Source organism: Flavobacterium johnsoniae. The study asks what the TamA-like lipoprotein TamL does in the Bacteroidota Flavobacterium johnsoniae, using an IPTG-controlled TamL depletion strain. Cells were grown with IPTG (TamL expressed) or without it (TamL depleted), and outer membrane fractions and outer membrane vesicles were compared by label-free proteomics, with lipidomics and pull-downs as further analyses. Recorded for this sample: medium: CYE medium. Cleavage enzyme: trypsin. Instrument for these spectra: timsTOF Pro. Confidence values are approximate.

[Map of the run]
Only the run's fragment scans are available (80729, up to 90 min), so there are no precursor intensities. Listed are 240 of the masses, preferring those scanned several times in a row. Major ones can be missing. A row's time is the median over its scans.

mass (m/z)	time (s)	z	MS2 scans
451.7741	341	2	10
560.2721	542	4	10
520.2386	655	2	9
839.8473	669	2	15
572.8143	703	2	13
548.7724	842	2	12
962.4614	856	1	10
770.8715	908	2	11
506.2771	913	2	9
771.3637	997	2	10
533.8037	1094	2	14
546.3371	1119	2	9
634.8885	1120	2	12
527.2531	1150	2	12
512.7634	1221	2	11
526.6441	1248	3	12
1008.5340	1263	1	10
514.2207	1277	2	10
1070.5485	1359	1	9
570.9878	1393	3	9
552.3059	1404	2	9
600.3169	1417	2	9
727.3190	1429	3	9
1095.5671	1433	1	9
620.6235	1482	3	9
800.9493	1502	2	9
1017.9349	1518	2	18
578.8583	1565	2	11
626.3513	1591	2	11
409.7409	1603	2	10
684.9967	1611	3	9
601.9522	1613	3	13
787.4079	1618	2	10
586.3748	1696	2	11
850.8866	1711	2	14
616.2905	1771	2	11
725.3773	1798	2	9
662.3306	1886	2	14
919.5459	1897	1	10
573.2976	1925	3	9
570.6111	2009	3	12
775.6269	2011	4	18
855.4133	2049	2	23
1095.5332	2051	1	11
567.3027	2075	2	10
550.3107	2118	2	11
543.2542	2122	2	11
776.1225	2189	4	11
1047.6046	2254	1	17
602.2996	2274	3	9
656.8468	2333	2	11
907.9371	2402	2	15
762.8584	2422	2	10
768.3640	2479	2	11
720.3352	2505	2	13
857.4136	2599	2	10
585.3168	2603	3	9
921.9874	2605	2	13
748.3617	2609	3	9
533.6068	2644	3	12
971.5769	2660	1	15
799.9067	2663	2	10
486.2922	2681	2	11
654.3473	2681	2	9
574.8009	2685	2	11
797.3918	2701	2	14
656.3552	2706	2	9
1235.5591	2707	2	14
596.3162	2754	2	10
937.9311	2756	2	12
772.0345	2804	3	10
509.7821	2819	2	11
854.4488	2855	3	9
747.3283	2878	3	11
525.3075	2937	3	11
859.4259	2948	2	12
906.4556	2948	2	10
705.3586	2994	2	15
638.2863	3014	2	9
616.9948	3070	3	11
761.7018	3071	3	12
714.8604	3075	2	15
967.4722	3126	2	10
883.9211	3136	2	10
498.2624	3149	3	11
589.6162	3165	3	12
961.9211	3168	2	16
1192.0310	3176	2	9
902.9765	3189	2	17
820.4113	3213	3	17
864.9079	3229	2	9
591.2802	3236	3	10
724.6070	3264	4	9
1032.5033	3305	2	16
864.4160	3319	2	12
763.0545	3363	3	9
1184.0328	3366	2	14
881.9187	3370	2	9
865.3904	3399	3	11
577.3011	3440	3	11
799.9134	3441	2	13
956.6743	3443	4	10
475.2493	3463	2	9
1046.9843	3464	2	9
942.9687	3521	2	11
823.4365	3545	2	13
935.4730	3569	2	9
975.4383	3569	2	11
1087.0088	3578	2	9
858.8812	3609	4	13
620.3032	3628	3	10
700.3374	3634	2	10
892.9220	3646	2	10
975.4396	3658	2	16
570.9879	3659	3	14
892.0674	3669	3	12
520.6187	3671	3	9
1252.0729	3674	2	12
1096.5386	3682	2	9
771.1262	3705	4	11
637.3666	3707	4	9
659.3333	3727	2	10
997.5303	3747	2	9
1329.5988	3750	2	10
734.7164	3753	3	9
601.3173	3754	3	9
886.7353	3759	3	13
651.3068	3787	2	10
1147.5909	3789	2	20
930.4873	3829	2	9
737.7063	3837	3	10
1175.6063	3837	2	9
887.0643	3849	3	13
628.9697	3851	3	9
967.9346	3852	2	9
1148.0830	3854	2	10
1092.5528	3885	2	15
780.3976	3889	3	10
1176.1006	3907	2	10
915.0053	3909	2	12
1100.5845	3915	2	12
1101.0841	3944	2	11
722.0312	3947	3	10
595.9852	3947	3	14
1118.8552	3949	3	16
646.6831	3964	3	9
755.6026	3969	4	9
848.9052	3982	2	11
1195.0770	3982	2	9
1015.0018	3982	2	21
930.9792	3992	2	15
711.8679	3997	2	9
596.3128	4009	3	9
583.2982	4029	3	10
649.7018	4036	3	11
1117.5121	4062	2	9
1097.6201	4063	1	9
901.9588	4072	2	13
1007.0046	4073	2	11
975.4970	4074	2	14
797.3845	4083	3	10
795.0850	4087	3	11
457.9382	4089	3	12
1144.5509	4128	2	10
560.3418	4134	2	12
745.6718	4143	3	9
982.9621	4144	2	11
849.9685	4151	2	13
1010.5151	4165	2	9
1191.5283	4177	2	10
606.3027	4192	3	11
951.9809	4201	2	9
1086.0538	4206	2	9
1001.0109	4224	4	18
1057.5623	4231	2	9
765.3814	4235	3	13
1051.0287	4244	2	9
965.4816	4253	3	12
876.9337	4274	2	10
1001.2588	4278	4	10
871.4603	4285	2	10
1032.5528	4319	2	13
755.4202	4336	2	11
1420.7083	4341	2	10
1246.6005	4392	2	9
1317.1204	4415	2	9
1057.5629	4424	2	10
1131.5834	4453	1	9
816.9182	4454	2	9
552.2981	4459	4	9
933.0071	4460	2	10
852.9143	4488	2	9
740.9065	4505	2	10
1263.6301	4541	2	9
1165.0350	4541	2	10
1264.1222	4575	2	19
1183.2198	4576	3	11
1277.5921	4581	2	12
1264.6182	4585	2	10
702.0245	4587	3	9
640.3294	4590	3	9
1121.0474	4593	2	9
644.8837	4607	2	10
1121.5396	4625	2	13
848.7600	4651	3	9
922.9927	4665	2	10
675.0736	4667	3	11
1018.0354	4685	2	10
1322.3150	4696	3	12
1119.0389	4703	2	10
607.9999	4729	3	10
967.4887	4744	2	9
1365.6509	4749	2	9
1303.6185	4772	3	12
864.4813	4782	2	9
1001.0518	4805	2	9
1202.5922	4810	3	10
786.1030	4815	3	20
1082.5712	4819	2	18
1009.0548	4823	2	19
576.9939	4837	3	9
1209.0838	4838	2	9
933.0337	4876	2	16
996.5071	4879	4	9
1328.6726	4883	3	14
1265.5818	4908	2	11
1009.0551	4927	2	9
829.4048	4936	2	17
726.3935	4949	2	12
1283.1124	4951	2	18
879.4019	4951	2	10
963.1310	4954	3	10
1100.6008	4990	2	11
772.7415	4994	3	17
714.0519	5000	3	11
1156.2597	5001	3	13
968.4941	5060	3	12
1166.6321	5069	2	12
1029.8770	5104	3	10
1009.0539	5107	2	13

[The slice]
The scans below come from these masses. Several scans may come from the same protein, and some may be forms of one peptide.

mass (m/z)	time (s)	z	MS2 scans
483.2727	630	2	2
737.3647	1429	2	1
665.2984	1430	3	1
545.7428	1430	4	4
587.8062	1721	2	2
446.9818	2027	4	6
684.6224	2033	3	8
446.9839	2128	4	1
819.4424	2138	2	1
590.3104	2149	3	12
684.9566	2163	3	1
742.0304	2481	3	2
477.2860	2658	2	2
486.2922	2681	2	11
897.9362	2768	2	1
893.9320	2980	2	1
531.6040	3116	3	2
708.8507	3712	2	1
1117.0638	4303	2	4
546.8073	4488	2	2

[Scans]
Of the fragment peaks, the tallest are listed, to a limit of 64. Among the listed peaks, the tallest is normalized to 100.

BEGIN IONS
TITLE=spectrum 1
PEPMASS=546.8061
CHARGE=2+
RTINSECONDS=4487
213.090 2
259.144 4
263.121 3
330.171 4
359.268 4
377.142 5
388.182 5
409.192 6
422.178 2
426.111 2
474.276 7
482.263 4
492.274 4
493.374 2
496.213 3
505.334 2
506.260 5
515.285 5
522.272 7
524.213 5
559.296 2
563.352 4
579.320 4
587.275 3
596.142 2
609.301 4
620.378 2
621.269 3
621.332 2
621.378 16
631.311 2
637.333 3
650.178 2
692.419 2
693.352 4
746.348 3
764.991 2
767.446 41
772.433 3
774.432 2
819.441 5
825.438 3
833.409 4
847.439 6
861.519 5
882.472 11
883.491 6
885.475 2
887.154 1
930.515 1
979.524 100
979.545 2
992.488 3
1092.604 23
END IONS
First choice: IPDFGGFLVK
ID confidence: 99%
Protein: Xylan alpha-1,2-glucuronidase (SAMN05444388_12217, A0A1M5W2L5)
Matched peaks: y3 (359.27); y5 (563.35); y6 (620.38); y7 (767.45); y8 (882.47); y9 (979.52); b6 (587.28); b8 (847.44); a8 (819.44); precursor (1092.60); internal PDFGGF (621.27)

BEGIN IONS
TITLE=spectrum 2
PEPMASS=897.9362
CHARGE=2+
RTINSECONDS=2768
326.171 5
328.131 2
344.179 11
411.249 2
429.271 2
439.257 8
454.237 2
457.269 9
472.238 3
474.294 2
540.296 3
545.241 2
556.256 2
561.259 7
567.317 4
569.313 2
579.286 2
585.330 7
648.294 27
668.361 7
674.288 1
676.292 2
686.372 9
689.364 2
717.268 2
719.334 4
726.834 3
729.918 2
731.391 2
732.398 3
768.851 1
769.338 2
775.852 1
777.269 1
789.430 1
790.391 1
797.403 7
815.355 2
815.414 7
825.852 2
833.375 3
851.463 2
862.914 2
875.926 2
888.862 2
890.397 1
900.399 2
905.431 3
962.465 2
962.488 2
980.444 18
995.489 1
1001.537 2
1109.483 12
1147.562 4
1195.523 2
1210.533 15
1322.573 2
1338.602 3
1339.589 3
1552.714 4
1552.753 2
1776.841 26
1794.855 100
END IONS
First choice: LETIQTEFNASQNDGK
ID confidence: 90%
Protein: Catalase-peroxidase (katG, A5FD11)
Matched peaks: y5 (561.26); y6 (648.29); y7 (719.33); y8 (833.38); y9 (980.44); y10 (1109.48); y11 (1210.53); y12 (1338.60); y14 (1552.71); b3 (344.18); b4 (457.27); b5 (585.33); b6 (686.37); b7 (815.41); b8 (962.49); b10 (1147.56); y8-H2O (815.36); b3-H2O (326.17); b4-H2O (439.26); b5-H2O (567.32); b6-H2O (668.36); b7-H2O (797.40); a4 (429.27); precursor (1794.86); internal ETIQ (472.24)

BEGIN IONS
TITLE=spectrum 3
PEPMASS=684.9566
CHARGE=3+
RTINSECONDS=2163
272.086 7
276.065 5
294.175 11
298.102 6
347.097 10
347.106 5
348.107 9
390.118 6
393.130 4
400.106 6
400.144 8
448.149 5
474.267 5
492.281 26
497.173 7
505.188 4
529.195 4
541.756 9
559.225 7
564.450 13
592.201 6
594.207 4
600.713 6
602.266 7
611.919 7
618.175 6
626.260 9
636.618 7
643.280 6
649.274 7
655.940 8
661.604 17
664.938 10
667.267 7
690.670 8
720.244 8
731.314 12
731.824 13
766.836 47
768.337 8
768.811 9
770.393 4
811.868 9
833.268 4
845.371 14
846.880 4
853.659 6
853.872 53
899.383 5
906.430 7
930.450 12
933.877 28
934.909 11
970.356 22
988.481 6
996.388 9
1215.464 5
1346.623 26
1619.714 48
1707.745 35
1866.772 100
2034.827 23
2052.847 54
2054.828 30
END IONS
First choice: ADC(+57.02)SSADGSSAGGHWN(+0.98)PTFK
ID confidence: 85%
Protein: Superoxide dismutase [Cu-Zn] (SAMN05444388_102317, A0A1M6XA51)
Matched peaks: y4 (492.28); y7 (930.45); y13 (1346.62); y14(2+) (731.31); y15(2+) (766.84); y16 (1619.71); y17(2+) (853.87); y18 (1866.77); y18(2+) (933.88); b3 (347.11); b6 (592.20); y4-H2O (474.27); y17-NH3(2+) (845.37); b9-H2O (833.27); internal DC(+57.02) (276.07)

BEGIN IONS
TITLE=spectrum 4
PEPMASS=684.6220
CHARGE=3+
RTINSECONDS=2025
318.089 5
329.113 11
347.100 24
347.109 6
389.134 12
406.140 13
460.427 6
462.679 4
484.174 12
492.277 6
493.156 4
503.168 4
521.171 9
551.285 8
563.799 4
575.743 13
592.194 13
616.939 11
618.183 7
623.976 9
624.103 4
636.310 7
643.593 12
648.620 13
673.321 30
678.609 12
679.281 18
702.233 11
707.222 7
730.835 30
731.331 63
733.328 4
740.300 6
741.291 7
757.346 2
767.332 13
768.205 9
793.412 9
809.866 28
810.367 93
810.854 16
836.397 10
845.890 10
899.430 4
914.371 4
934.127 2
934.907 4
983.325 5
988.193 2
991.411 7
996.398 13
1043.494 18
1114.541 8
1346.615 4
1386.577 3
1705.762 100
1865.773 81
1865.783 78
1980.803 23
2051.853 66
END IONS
Compared with scan 3, the neutral mass is about 1.00 Da lighter. The peaks in common include scan 3's b3, b6 and y4. Moved by the same mass: scan 3's y18 to 1865.78.
First choice: ADC(+57.02)SSADGSSAGGHWNPTFK
ID confidence: 99%
Protein: Superoxide dismutase [Cu-Zn] (SAMN05444388_102317, A0A1M6XA51)
Matched peaks: y4 (492.28); y9 (1043.49); y10 (1114.54); y13(2+) (673.32); y14(2+) (730.84); y16(2+) (809.87); y17 (1705.76); y18 (1865.78); y19 (1980.80); b3 (347.10); b5 (521.17); b6 (592.19); b7 (707.22); y15-H2O(2+) (757.35); precursor-H2O(3+) (678.61); precursor (2051.85); internal C(+57.02)SSA (406.14)

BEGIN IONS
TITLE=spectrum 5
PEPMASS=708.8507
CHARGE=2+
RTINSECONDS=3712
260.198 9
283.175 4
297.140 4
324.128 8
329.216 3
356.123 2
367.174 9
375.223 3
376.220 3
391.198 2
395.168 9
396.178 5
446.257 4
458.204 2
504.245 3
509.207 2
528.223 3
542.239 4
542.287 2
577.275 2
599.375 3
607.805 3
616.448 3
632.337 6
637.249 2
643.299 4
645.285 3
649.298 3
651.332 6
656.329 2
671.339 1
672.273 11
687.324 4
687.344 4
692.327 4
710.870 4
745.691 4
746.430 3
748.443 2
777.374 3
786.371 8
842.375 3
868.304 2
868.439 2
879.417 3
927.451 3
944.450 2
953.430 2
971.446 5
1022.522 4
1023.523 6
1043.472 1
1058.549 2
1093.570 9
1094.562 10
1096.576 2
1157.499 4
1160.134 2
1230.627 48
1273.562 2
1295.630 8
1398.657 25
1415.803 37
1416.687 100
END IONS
First choice: DAHANYLWADLK
ID confidence: 99%
Protein: Iron complex transport system substrate-binding protein (SAMN05444388_10364, A0A1M5KHX9)
Matched peaks: y2 (260.20); y3 (375.22); y4 (446.26); y5 (632.34); y8 (1022.52); y9 (1093.57); y10 (1230.63); y11(2+) (651.33); b3 (324.13); b4 (395.17); b5 (509.21); b6 (672.27); b8 (971.45); b10 (1157.50); b8-H2O (953.43); a4 (367.17); precursor (1416.69); internal NYL (391.20); internal NYLW (577.28)

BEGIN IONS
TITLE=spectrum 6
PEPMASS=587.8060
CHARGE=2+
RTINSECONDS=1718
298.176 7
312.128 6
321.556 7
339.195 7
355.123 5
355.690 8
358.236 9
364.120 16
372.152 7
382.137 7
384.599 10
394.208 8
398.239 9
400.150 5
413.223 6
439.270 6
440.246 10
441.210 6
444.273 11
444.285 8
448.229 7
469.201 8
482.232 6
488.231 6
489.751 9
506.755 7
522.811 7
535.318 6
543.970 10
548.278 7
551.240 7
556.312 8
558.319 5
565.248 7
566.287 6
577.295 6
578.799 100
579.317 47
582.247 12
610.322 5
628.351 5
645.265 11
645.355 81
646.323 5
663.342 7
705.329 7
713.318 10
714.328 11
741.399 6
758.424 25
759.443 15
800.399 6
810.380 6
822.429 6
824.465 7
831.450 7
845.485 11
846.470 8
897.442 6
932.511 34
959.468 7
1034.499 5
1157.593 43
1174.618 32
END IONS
First choice: QNSSLSNPLSK
ID confidence: 99%
Protein: Catalase-peroxidase (katG, A5FD11)
Matched peaks: y4 (444.29); y5 (558.32); y6 (645.36); y8 (845.49); y9 (932.51); b3-H2O (312.13); b4-NH3 (400.15); b7-H2O (713.32); b8-H2O (810.38); precursor-H2O(2+) (578.80); precursor (1174.62); internal PLS (298.18)

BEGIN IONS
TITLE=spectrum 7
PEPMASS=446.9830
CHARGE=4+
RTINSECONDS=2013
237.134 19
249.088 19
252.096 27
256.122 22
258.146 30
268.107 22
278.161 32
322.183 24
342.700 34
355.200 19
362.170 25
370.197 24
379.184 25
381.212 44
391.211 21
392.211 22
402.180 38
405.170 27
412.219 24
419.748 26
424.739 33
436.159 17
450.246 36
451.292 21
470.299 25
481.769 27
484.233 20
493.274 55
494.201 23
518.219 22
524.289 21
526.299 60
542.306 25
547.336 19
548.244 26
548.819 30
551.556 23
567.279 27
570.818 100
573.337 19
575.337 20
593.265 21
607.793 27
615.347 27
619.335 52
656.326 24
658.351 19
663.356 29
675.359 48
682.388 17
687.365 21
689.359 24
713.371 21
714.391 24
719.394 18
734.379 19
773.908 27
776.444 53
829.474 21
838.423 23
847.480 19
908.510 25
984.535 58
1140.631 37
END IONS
First choice: M(+15.99)TGLEPGVHAIHIHEK
ID confidence: 99%
Protein: Superoxide dismutase [Cu-Zn] (SAMN05444388_102317, A0A1M6XA51)
Matched peaks: y4 (526.30); y5 (663.36); y6 (776.44); y7 (847.48); y8 (984.54); y9(2+) (542.31); y10 (1140.63); y10(2+) (570.82); y11(2+) (619.34); b2 (249.09); b5 (548.24); y2-H2O (258.15); y7-H2O (829.47); y12-NH3(2+) (675.36); b4-CH4SO (355.20); internal PGVH (391.21)

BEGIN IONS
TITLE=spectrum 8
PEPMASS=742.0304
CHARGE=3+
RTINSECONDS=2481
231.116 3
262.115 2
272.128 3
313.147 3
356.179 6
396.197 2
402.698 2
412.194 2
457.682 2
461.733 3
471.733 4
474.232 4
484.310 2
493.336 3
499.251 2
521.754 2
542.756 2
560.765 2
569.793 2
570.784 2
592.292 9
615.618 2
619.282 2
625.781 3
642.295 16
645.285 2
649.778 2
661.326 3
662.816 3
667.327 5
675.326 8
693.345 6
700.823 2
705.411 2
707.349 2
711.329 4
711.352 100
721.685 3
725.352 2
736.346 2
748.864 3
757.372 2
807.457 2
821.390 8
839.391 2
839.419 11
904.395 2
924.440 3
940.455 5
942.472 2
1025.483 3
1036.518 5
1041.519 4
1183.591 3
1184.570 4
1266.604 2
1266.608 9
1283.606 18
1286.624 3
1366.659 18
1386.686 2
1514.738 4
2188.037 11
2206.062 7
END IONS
First choice: GLIVHQGTDDFTTQPT(-18.01)GNAGGR
ID confidence: 35%
Protein: Superoxide dismutase [Cu-Zn] (SAMN05444388_102317, A0A1M6XA51), if the peptide is right
Matched peaks: y8 (711.35); y8(2+) (356.18); y9 (839.42); y10 (940.46); y11 (1041.52); b7 (705.41); b10 (1036.52); b11 (1183.59); b11(2+) (592.29); b13(2+) (693.35); b14(2+) (757.37); b21(2+) (1025.48); y9-H2O (821.39); y10-H2O(2+) (461.73); y14-H2O(2+) (700.82); b12-H2O (1266.61); b14-NH3(2+) (748.86); b18-NH3(2+) (924.44); precursor-NH3(3+) (736.35)

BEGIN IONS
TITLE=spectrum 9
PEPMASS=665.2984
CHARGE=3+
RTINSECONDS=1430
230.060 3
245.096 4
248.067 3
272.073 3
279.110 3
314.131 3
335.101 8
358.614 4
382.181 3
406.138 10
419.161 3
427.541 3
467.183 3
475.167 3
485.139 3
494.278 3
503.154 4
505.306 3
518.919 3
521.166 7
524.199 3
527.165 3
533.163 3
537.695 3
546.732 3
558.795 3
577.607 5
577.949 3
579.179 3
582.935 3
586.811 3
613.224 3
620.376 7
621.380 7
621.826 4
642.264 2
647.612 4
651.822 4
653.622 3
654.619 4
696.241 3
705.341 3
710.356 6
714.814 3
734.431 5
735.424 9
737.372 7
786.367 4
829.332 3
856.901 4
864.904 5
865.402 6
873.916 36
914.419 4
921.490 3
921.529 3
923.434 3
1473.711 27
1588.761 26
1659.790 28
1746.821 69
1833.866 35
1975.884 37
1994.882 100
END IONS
First choice: C(+57.02)SSADGSSAGGHWNPTFKK
ID confidence: 99%
Protein: Superoxide dismutase [Cu-Zn] (SAMN05444388_102317, A0A1M6XA51)
Matched peaks: y5 (620.38); y6 (734.43); y11(2+) (621.83); y14 (1473.71); y14(2+) (737.37); y15 (1588.76); y16 (1659.79); y17 (1746.82); y17(2+) (873.92); y18 (1833.87); b2 (248.07); b3 (335.10); b4 (406.14); b5 (521.17); b12(2+) (537.70); y4-H2O (505.31); y15-NH3(2+) (786.37); y17-H2O(2+) (864.90); y17-NH3(2+) (865.40); b2-H2O (230.06); b5-H2O (503.15)

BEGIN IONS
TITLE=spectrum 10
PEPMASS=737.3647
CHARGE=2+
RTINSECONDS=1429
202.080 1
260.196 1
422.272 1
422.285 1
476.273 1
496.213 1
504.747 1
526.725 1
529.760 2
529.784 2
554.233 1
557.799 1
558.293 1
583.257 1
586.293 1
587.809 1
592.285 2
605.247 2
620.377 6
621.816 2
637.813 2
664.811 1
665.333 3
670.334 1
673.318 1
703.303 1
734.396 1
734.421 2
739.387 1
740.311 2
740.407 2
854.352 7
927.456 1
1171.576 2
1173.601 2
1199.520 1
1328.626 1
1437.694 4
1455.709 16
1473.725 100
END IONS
Against scan 9, the neutral mass is about 520.16 Da lighter. Shared peaks include that scan's y5, y6 and y11(2+).
First choice: GSSAGGHWNPTFKK
ID confidence: 99%
Protein: Superoxide dismutase [Cu-Zn] (SAMN05444388_102317, A0A1M6XA51)
Matched peaks: y3 (422.27); y5 (620.38); y6 (734.42); y9(2+) (557.80); y10(2+) (586.29); y11(2+) (621.82); y12(2+) (665.33); b7 (554.23); b8 (740.31); b9 (854.35); b11(2+) (526.73); b12 (1199.52); precursor (1473.73)

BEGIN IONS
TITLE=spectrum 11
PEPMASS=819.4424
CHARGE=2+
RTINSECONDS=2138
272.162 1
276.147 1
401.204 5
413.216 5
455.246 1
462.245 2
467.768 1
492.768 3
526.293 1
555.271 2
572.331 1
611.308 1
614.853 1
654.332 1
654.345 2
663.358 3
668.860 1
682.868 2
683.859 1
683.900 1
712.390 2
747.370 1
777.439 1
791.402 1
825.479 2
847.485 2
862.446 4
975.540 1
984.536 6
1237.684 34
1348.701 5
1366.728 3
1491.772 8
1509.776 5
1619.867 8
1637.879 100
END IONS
Relative to scan 7, the neutral mass is about 147.03 Da lighter. The peaks in common include that scan's y4, y5, y7 and y8. Shifted by that mass: that scan's b5 to 401.20 (b4 here).
First choice: TGLEPGVHAIHIHEK
ID confidence: 99%
Protein: Superoxide dismutase [Cu-Zn] (SAMN05444388_102317, A0A1M6XA51)
Matched peaks: y3 (413.22); y4 (526.29); y5 (663.36); y7 (847.49); y8 (984.54); y8(2+) (492.77); y11 (1237.68); y12 (1366.73); y12(2+) (683.86); b3 (272.16); b4 (401.20); b6 (555.27); b7 (654.35); b8 (791.40); b9 (862.45); b10 (975.54); b14 (1491.77); y12-H2O (1348.70); precursor (1637.88); internal PGVHA (462.25)

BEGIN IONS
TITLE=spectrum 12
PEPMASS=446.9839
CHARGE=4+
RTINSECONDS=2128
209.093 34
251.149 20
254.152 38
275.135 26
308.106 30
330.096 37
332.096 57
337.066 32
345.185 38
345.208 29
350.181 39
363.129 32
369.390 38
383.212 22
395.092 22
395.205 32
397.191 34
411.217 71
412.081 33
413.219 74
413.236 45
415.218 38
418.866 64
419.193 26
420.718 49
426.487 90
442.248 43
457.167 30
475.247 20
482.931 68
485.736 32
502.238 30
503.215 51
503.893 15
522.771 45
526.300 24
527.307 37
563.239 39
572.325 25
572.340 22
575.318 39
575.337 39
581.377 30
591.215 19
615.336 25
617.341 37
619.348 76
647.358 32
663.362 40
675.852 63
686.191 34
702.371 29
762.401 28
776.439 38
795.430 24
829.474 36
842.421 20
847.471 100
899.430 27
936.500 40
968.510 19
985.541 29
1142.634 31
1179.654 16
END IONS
Same precursor as scan 7, but 2 min later. The peaks in common include scan 7's y4, y5, y6, y7 and y11(2+).
First choice: M(+15.99)TGLEPGVHAIHIHEK
ID confidence: 90%
Protein: Superoxide dismutase [Cu-Zn] (SAMN05444388_102317, A0A1M6XA51)
Matched peaks: y3 (413.22); y4 (526.30); y5 (663.36); y6 (776.44); y7 (847.47); y11(2+) (619.35); y11(3+) (413.24); b4 (419.19); y3-H2O (395.21); y7-H2O (829.47); internal PGV (254.15); internal PGVHAI (575.34)

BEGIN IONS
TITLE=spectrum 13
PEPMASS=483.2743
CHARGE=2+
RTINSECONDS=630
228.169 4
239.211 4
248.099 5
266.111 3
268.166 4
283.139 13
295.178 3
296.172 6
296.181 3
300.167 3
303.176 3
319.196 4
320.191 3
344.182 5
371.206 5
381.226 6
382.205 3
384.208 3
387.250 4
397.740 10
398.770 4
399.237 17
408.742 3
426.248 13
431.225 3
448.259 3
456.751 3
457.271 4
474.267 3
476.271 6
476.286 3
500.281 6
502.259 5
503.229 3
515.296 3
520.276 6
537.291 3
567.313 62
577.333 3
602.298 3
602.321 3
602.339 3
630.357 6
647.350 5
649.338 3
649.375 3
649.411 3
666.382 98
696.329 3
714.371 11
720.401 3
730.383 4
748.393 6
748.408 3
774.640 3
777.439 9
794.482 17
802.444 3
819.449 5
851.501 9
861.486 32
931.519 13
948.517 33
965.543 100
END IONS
First choice: NGKVTFTAK
ID confidence: 99%
Protein: Superoxide dismutase [Cu-Zn] (SAMN05444388_102317, A0A1M6XA51)
Matched peaks: y3 (319.20); y5 (567.31); y6 (666.38); y7 (794.48); y7(2+) (397.74); y8 (851.50); y8(2+) (426.25); b3 (300.17); b4 (399.24); b5 (500.28); b6 (647.35); b7 (748.39); b8 (819.45); y4-H2O (448.26); y7-NH3 (777.44); b3-NH3 (283.14); b4-H2O (381.23); b4-NH3 (382.21); b7-H2O (730.38); a7 (720.40); precursor-H2O(2+) (474.27); precursor (965.54); internal KV (228.17); internal KVTF (476.29)

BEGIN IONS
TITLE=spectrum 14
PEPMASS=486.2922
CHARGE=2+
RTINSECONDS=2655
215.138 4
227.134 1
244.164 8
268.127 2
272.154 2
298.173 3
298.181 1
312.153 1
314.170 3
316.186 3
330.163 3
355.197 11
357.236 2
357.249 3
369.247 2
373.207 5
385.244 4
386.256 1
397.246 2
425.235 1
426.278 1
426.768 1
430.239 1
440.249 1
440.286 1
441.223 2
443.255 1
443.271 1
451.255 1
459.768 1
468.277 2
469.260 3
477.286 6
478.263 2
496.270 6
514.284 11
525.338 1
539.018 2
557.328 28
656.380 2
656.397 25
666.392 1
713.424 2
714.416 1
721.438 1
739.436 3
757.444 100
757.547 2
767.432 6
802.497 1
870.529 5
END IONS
First choice: TITVALEPK
ID confidence: 70%
Other candidates: TLTVALEPK - 25%
Protein: Superoxide dismutase [Cu-Zn] (SAMN05444388_102317, A0A1M6XA51)
Matched peaks, taking the likeliest candidate: y2 (244.16); y3 (373.21); y5 (557.33); y6 (656.40); y7 (757.44); y8 (870.53); b2 (215.14); b3 (316.19); y3-H2O (355.20); y4-NH3 (469.26); y7-H2O (739.44); b3-H2O (298.17); b4-H2O (397.25); b5-H2O (468.28); precursor-H2O(2+) (477.29); internal ALE (314.17); internal ITVA (385.24)

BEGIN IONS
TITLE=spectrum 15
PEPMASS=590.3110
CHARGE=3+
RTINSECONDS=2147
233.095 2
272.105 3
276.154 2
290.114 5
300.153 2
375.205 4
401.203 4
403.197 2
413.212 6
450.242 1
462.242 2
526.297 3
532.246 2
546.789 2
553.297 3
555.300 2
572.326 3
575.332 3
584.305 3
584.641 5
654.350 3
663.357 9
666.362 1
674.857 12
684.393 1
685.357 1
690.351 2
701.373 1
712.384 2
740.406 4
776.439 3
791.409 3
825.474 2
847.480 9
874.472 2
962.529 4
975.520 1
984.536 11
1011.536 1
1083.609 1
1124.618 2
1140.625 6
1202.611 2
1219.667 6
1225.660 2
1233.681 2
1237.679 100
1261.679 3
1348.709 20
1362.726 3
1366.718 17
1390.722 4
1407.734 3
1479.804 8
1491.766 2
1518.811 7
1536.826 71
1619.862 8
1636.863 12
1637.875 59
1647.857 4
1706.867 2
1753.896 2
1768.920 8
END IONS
Against scan 7, this peptide measures about 15.99 Da lighter. Shared peaks include scan 7's y4, y5, y6, y7, y8 and y10. Shifted by that mass: that scan's b2 to 233.10, b5 to 532.25.
First choice: MTGLEPGVHAIHIHEK
ID confidence: 99%
Protein: Superoxide dismutase [Cu-Zn] (SAMN05444388_102317, A0A1M6XA51)
Matched peaks: y2 (276.15); y3 (413.21); y4 (526.30); y5 (663.36); y6 (776.44); y7 (847.48); y8 (984.54); y9 (1083.61); y10 (1140.63); y11 (1237.68); y12 (1366.72); y13 (1479.80); y13(2+) (740.41); y14 (1536.83); y15 (1637.88); b2 (233.10); b3 (290.11); b4 (403.20); b5 (532.25); y11-H2O (1219.67); y12-H2O (1348.71); y12-H2O(2+) (674.86); y14-H2O (1518.81); y15-H2O (1619.86); b3-H2O (272.11); a4 (375.21); precursor-H2O(3+) (584.31); precursor (1768.92); internal GLE (300.15); internal TGLE (401.20); internal PGVHA (462.24); internal PGVHAI (575.33); precursor-H2O(3+) 13C (584.64)

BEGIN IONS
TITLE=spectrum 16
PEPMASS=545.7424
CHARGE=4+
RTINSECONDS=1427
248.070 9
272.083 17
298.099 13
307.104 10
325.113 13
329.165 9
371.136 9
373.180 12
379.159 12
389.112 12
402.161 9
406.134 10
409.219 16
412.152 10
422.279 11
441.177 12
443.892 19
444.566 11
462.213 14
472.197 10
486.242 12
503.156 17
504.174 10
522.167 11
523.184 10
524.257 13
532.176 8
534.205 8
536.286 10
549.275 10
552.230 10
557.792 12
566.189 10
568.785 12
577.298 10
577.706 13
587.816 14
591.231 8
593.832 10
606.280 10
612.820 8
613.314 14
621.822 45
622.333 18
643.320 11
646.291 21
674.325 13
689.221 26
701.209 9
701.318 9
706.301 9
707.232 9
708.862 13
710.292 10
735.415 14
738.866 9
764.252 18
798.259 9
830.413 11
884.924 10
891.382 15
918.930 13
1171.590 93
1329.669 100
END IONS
Against scan 9, the neutral mass is about 186.07 Da heavier. Recurring here: scan 9's y11(2+). Moved by the same mass, divided by the ion's charge: that scan's b5 to 707.23 (b7 here), y14(2+) to 830.41 (y16(2+) here).
First choice: ADC(+57.02)SSADGSSAGGHWNPTFKK
ID confidence: 90%
Protein: Superoxide dismutase [Cu-Zn] (SAMN05444388_102317, A0A1M6XA51)
Matched peaks: y3 (422.28); y9(2+) (557.79); y10 (1171.59); y11(2+) (621.82); y12 (1329.67); y12(3+) (443.89); y13(2+) (708.86); y16(2+) (830.41); b7 (707.23); b8 (764.25); y9-NH3(2+) (549.28); y10-H2O(2+) (577.30); y11-H2O(2+) (612.82); y11-NH3(2+) (613.31); b5-H2O (503.16); b7-H2O (689.22); internal C(+57.02)S (248.07)

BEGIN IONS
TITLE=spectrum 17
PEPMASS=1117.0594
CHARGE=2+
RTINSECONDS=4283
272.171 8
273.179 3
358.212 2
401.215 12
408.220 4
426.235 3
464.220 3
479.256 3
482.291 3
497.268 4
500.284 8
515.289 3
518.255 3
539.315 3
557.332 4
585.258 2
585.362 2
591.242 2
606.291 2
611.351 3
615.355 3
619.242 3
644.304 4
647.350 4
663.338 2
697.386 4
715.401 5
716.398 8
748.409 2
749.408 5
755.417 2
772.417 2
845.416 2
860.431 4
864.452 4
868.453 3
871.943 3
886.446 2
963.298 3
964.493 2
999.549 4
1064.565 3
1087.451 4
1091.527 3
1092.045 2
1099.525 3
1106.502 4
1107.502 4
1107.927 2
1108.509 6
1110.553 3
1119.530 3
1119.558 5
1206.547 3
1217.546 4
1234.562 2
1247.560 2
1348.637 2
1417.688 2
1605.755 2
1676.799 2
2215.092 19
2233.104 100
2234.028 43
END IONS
First choice: GSVISLASGNLQDENTFVEPR
ID confidence: 99%
Protein: non-reducing end alpha-L-arabinofuranosidase (Fjoh_3113, A5FF88)
Matched peaks: y2 (272.17); y3 (401.22); y4 (500.28); y5 (647.35); y6 (748.41); y9 (1106.50); y10 (1234.56); y14 (1605.76); y15 (1676.80); b6 (557.33); b8 (715.40); b9 (772.42); b10 (886.45); b11 (999.55); y7-NH3 (845.42); y10-NH3 (1217.55); b5-H2O (426.24); b6-H2O (539.32); b8-H2O (697.39); b10-H2O (868.45); precursor (2233.10); y9 13C (1107.50)

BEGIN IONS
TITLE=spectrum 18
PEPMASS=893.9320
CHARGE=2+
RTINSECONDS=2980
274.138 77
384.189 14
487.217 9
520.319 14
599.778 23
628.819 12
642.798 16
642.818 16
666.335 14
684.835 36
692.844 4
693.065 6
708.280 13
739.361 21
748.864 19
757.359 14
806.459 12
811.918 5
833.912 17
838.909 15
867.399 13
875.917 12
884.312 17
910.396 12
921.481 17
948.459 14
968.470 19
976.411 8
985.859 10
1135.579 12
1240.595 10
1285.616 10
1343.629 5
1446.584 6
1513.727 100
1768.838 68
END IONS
First choice: GLIVHQGTDDFTTQPTG
ID confidence: 85%
Protein: Superoxide dismutase [Cu-Zn] (SAMN05444388_102317, A0A1M6XA51)
Matched peaks: y3 (274.14); b5 (520.32); b8 (806.46); b9 (921.48); b12(2+) (642.82); b14 (1513.73); b14(2+) (757.36); y4-H2O (384.19); b13-NH3(2+) (684.84); b14-NH3(2+) (748.86)

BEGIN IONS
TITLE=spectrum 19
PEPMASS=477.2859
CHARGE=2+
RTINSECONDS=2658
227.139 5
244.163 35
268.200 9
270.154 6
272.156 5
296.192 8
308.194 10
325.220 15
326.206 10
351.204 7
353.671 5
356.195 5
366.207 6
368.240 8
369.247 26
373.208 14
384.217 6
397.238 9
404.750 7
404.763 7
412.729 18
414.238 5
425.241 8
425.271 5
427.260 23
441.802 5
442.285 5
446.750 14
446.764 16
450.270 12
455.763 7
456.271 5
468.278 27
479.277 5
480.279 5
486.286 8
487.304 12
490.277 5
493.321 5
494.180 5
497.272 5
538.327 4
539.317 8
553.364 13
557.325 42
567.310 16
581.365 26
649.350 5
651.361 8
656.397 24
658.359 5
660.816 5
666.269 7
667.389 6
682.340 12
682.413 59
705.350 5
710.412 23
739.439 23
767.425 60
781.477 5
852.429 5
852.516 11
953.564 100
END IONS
First choice: TIT(-18.01)VALEPK
ID confidence: 45%
Other candidates: TLT(-18.01)VALEPK - 45%
Protein: Superoxide dismutase [Cu-Zn] (SAMN05444388_102317, A0A1M6XA51)
Matched peaks, taking the likeliest candidate: y2 (244.16); y3 (373.21); y4 (486.29); y5 (557.33); y6 (656.40); y7 (739.44); y8 (852.52); b4 (397.24); b5 (468.28); b6 (581.37); b7 (710.41); y2-NH3 (227.14); y5-H2O (539.32); b5-H2O (450.27); a4 (369.25); a7 (682.41); precursor (953.56)

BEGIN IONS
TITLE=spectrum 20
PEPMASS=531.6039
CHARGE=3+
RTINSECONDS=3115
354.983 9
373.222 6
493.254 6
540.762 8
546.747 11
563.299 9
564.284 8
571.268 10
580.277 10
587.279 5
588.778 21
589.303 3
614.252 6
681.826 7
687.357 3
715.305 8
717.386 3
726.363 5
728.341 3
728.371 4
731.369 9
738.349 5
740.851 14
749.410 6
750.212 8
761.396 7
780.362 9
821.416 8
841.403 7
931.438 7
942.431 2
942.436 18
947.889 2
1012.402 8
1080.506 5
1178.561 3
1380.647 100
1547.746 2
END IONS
First choice: LVGFPHTDYISSEK
ID confidence: 90%
Protein: Iron complex transport system substrate-binding protein (SAMN05444388_10364, A0A1M5KHX9)
Matched peaks: y5 (563.30); y6 (726.36); y7 (841.40); y8 (942.44); y10(2+) (588.78); y12 (1380.65); y12-H2O(2+) (681.83); internal PHTDY (614.25)

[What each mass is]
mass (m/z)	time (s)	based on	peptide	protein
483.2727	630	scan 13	NGKVTFTAK	Superoxide dismutase [Cu-Zn] (A0A1M6XA51)
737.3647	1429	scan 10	GSSAGGHWNPTFKK	Superoxide dismutase [Cu-Zn] (A0A1M6XA51)
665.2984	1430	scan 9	C(+57.02)SSADGSSAGGHWNPTFKK	Superoxide dismutase [Cu-Zn] (A0A1M6XA51)
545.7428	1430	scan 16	ADC(+57.02)SSADGSSAGGHWNPTFKK	Superoxide dismutase [Cu-Zn] (A0A1M6XA51)
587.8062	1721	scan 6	QNSSLSNPLSK	katG
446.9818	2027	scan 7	M(+15.99)TGLEPGVHAIHIHEK	Superoxide dismutase [Cu-Zn] (A0A1M6XA51)
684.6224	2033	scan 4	ADC(+57.02)SSADGSSAGGHWNPTFK	Superoxide dismutase [Cu-Zn] (A0A1M6XA51)
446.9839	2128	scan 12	M(+15.99)TGLEPGVHAIHIHEK	Superoxide dismutase [Cu-Zn] (A0A1M6XA51)
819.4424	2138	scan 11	TGLEPGVHAIHIHEK	Superoxide dismutase [Cu-Zn] (A0A1M6XA51)
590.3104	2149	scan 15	MTGLEPGVHAIHIHEK	Superoxide dismutase [Cu-Zn] (A0A1M6XA51)
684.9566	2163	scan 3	ADC(+57.02)SSADGSSAGGHWN(+0.98)PTFK	Superoxide dismutase [Cu-Zn] (A0A1M6XA51)
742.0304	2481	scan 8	GLIVHQGTDDFTTQPT(-18.01)GNAGGR (only a guess)	Superoxide dismutase [Cu-Zn] (A0A1M6XA51), if the peptide is right
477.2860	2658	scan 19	TIT(-18.01)VALEPK (I or L uncertain)	Superoxide dismutase [Cu-Zn] (A0A1M6XA51)
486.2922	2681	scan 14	TITVALEPK (I or L uncertain)	Superoxide dismutase [Cu-Zn] (A0A1M6XA51)
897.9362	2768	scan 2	LETIQTEFNASQNDGK	katG
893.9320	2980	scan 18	GLIVHQGTDDFTTQPTG	Superoxide dismutase [Cu-Zn] (A0A1M6XA51)
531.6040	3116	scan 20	LVGFPHTDYISSEK	Iron complex transport system substrate-binding protein (A0A1M5KHX9)
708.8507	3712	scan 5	DAHANYLWADLK	Iron complex transport system substrate-binding protein (A0A1M5KHX9)
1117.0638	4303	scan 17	GSVISLASGNLQDENTFVEPR	non-reducing end alpha-L-arabinofuranosidase (A5FF88)
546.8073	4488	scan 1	IPDFGGFLVK	Xylan alpha-1,2-glucuronidase (A0A1M5W2L5)

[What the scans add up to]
- Scans 2 and 6: 2 peptides of Catalase-peroxidase (katG, A5FD11). These scans cover residues 43-53 and 537-552 of its 757 residues.
- Scans 3, 4, 7, 9, 10, 11, 12, 13, 14, 15, 16, 18 and 19: 9 peptides of Superoxide dismutase [Cu-Zn] (SAMN05444388_102317, A0A1M6XA51). These scans cover residues 29-37, 52-97 and 146-162 of its 175 residues. Scan 8 may belong here too.
- Scans 5 and 20: 2 peptides of Iron complex transport system substrate-binding protein (SAMN05444388_10364, A0A1M5KHX9). These scans cover residues 116-129 and 266-277 of its 380 residues.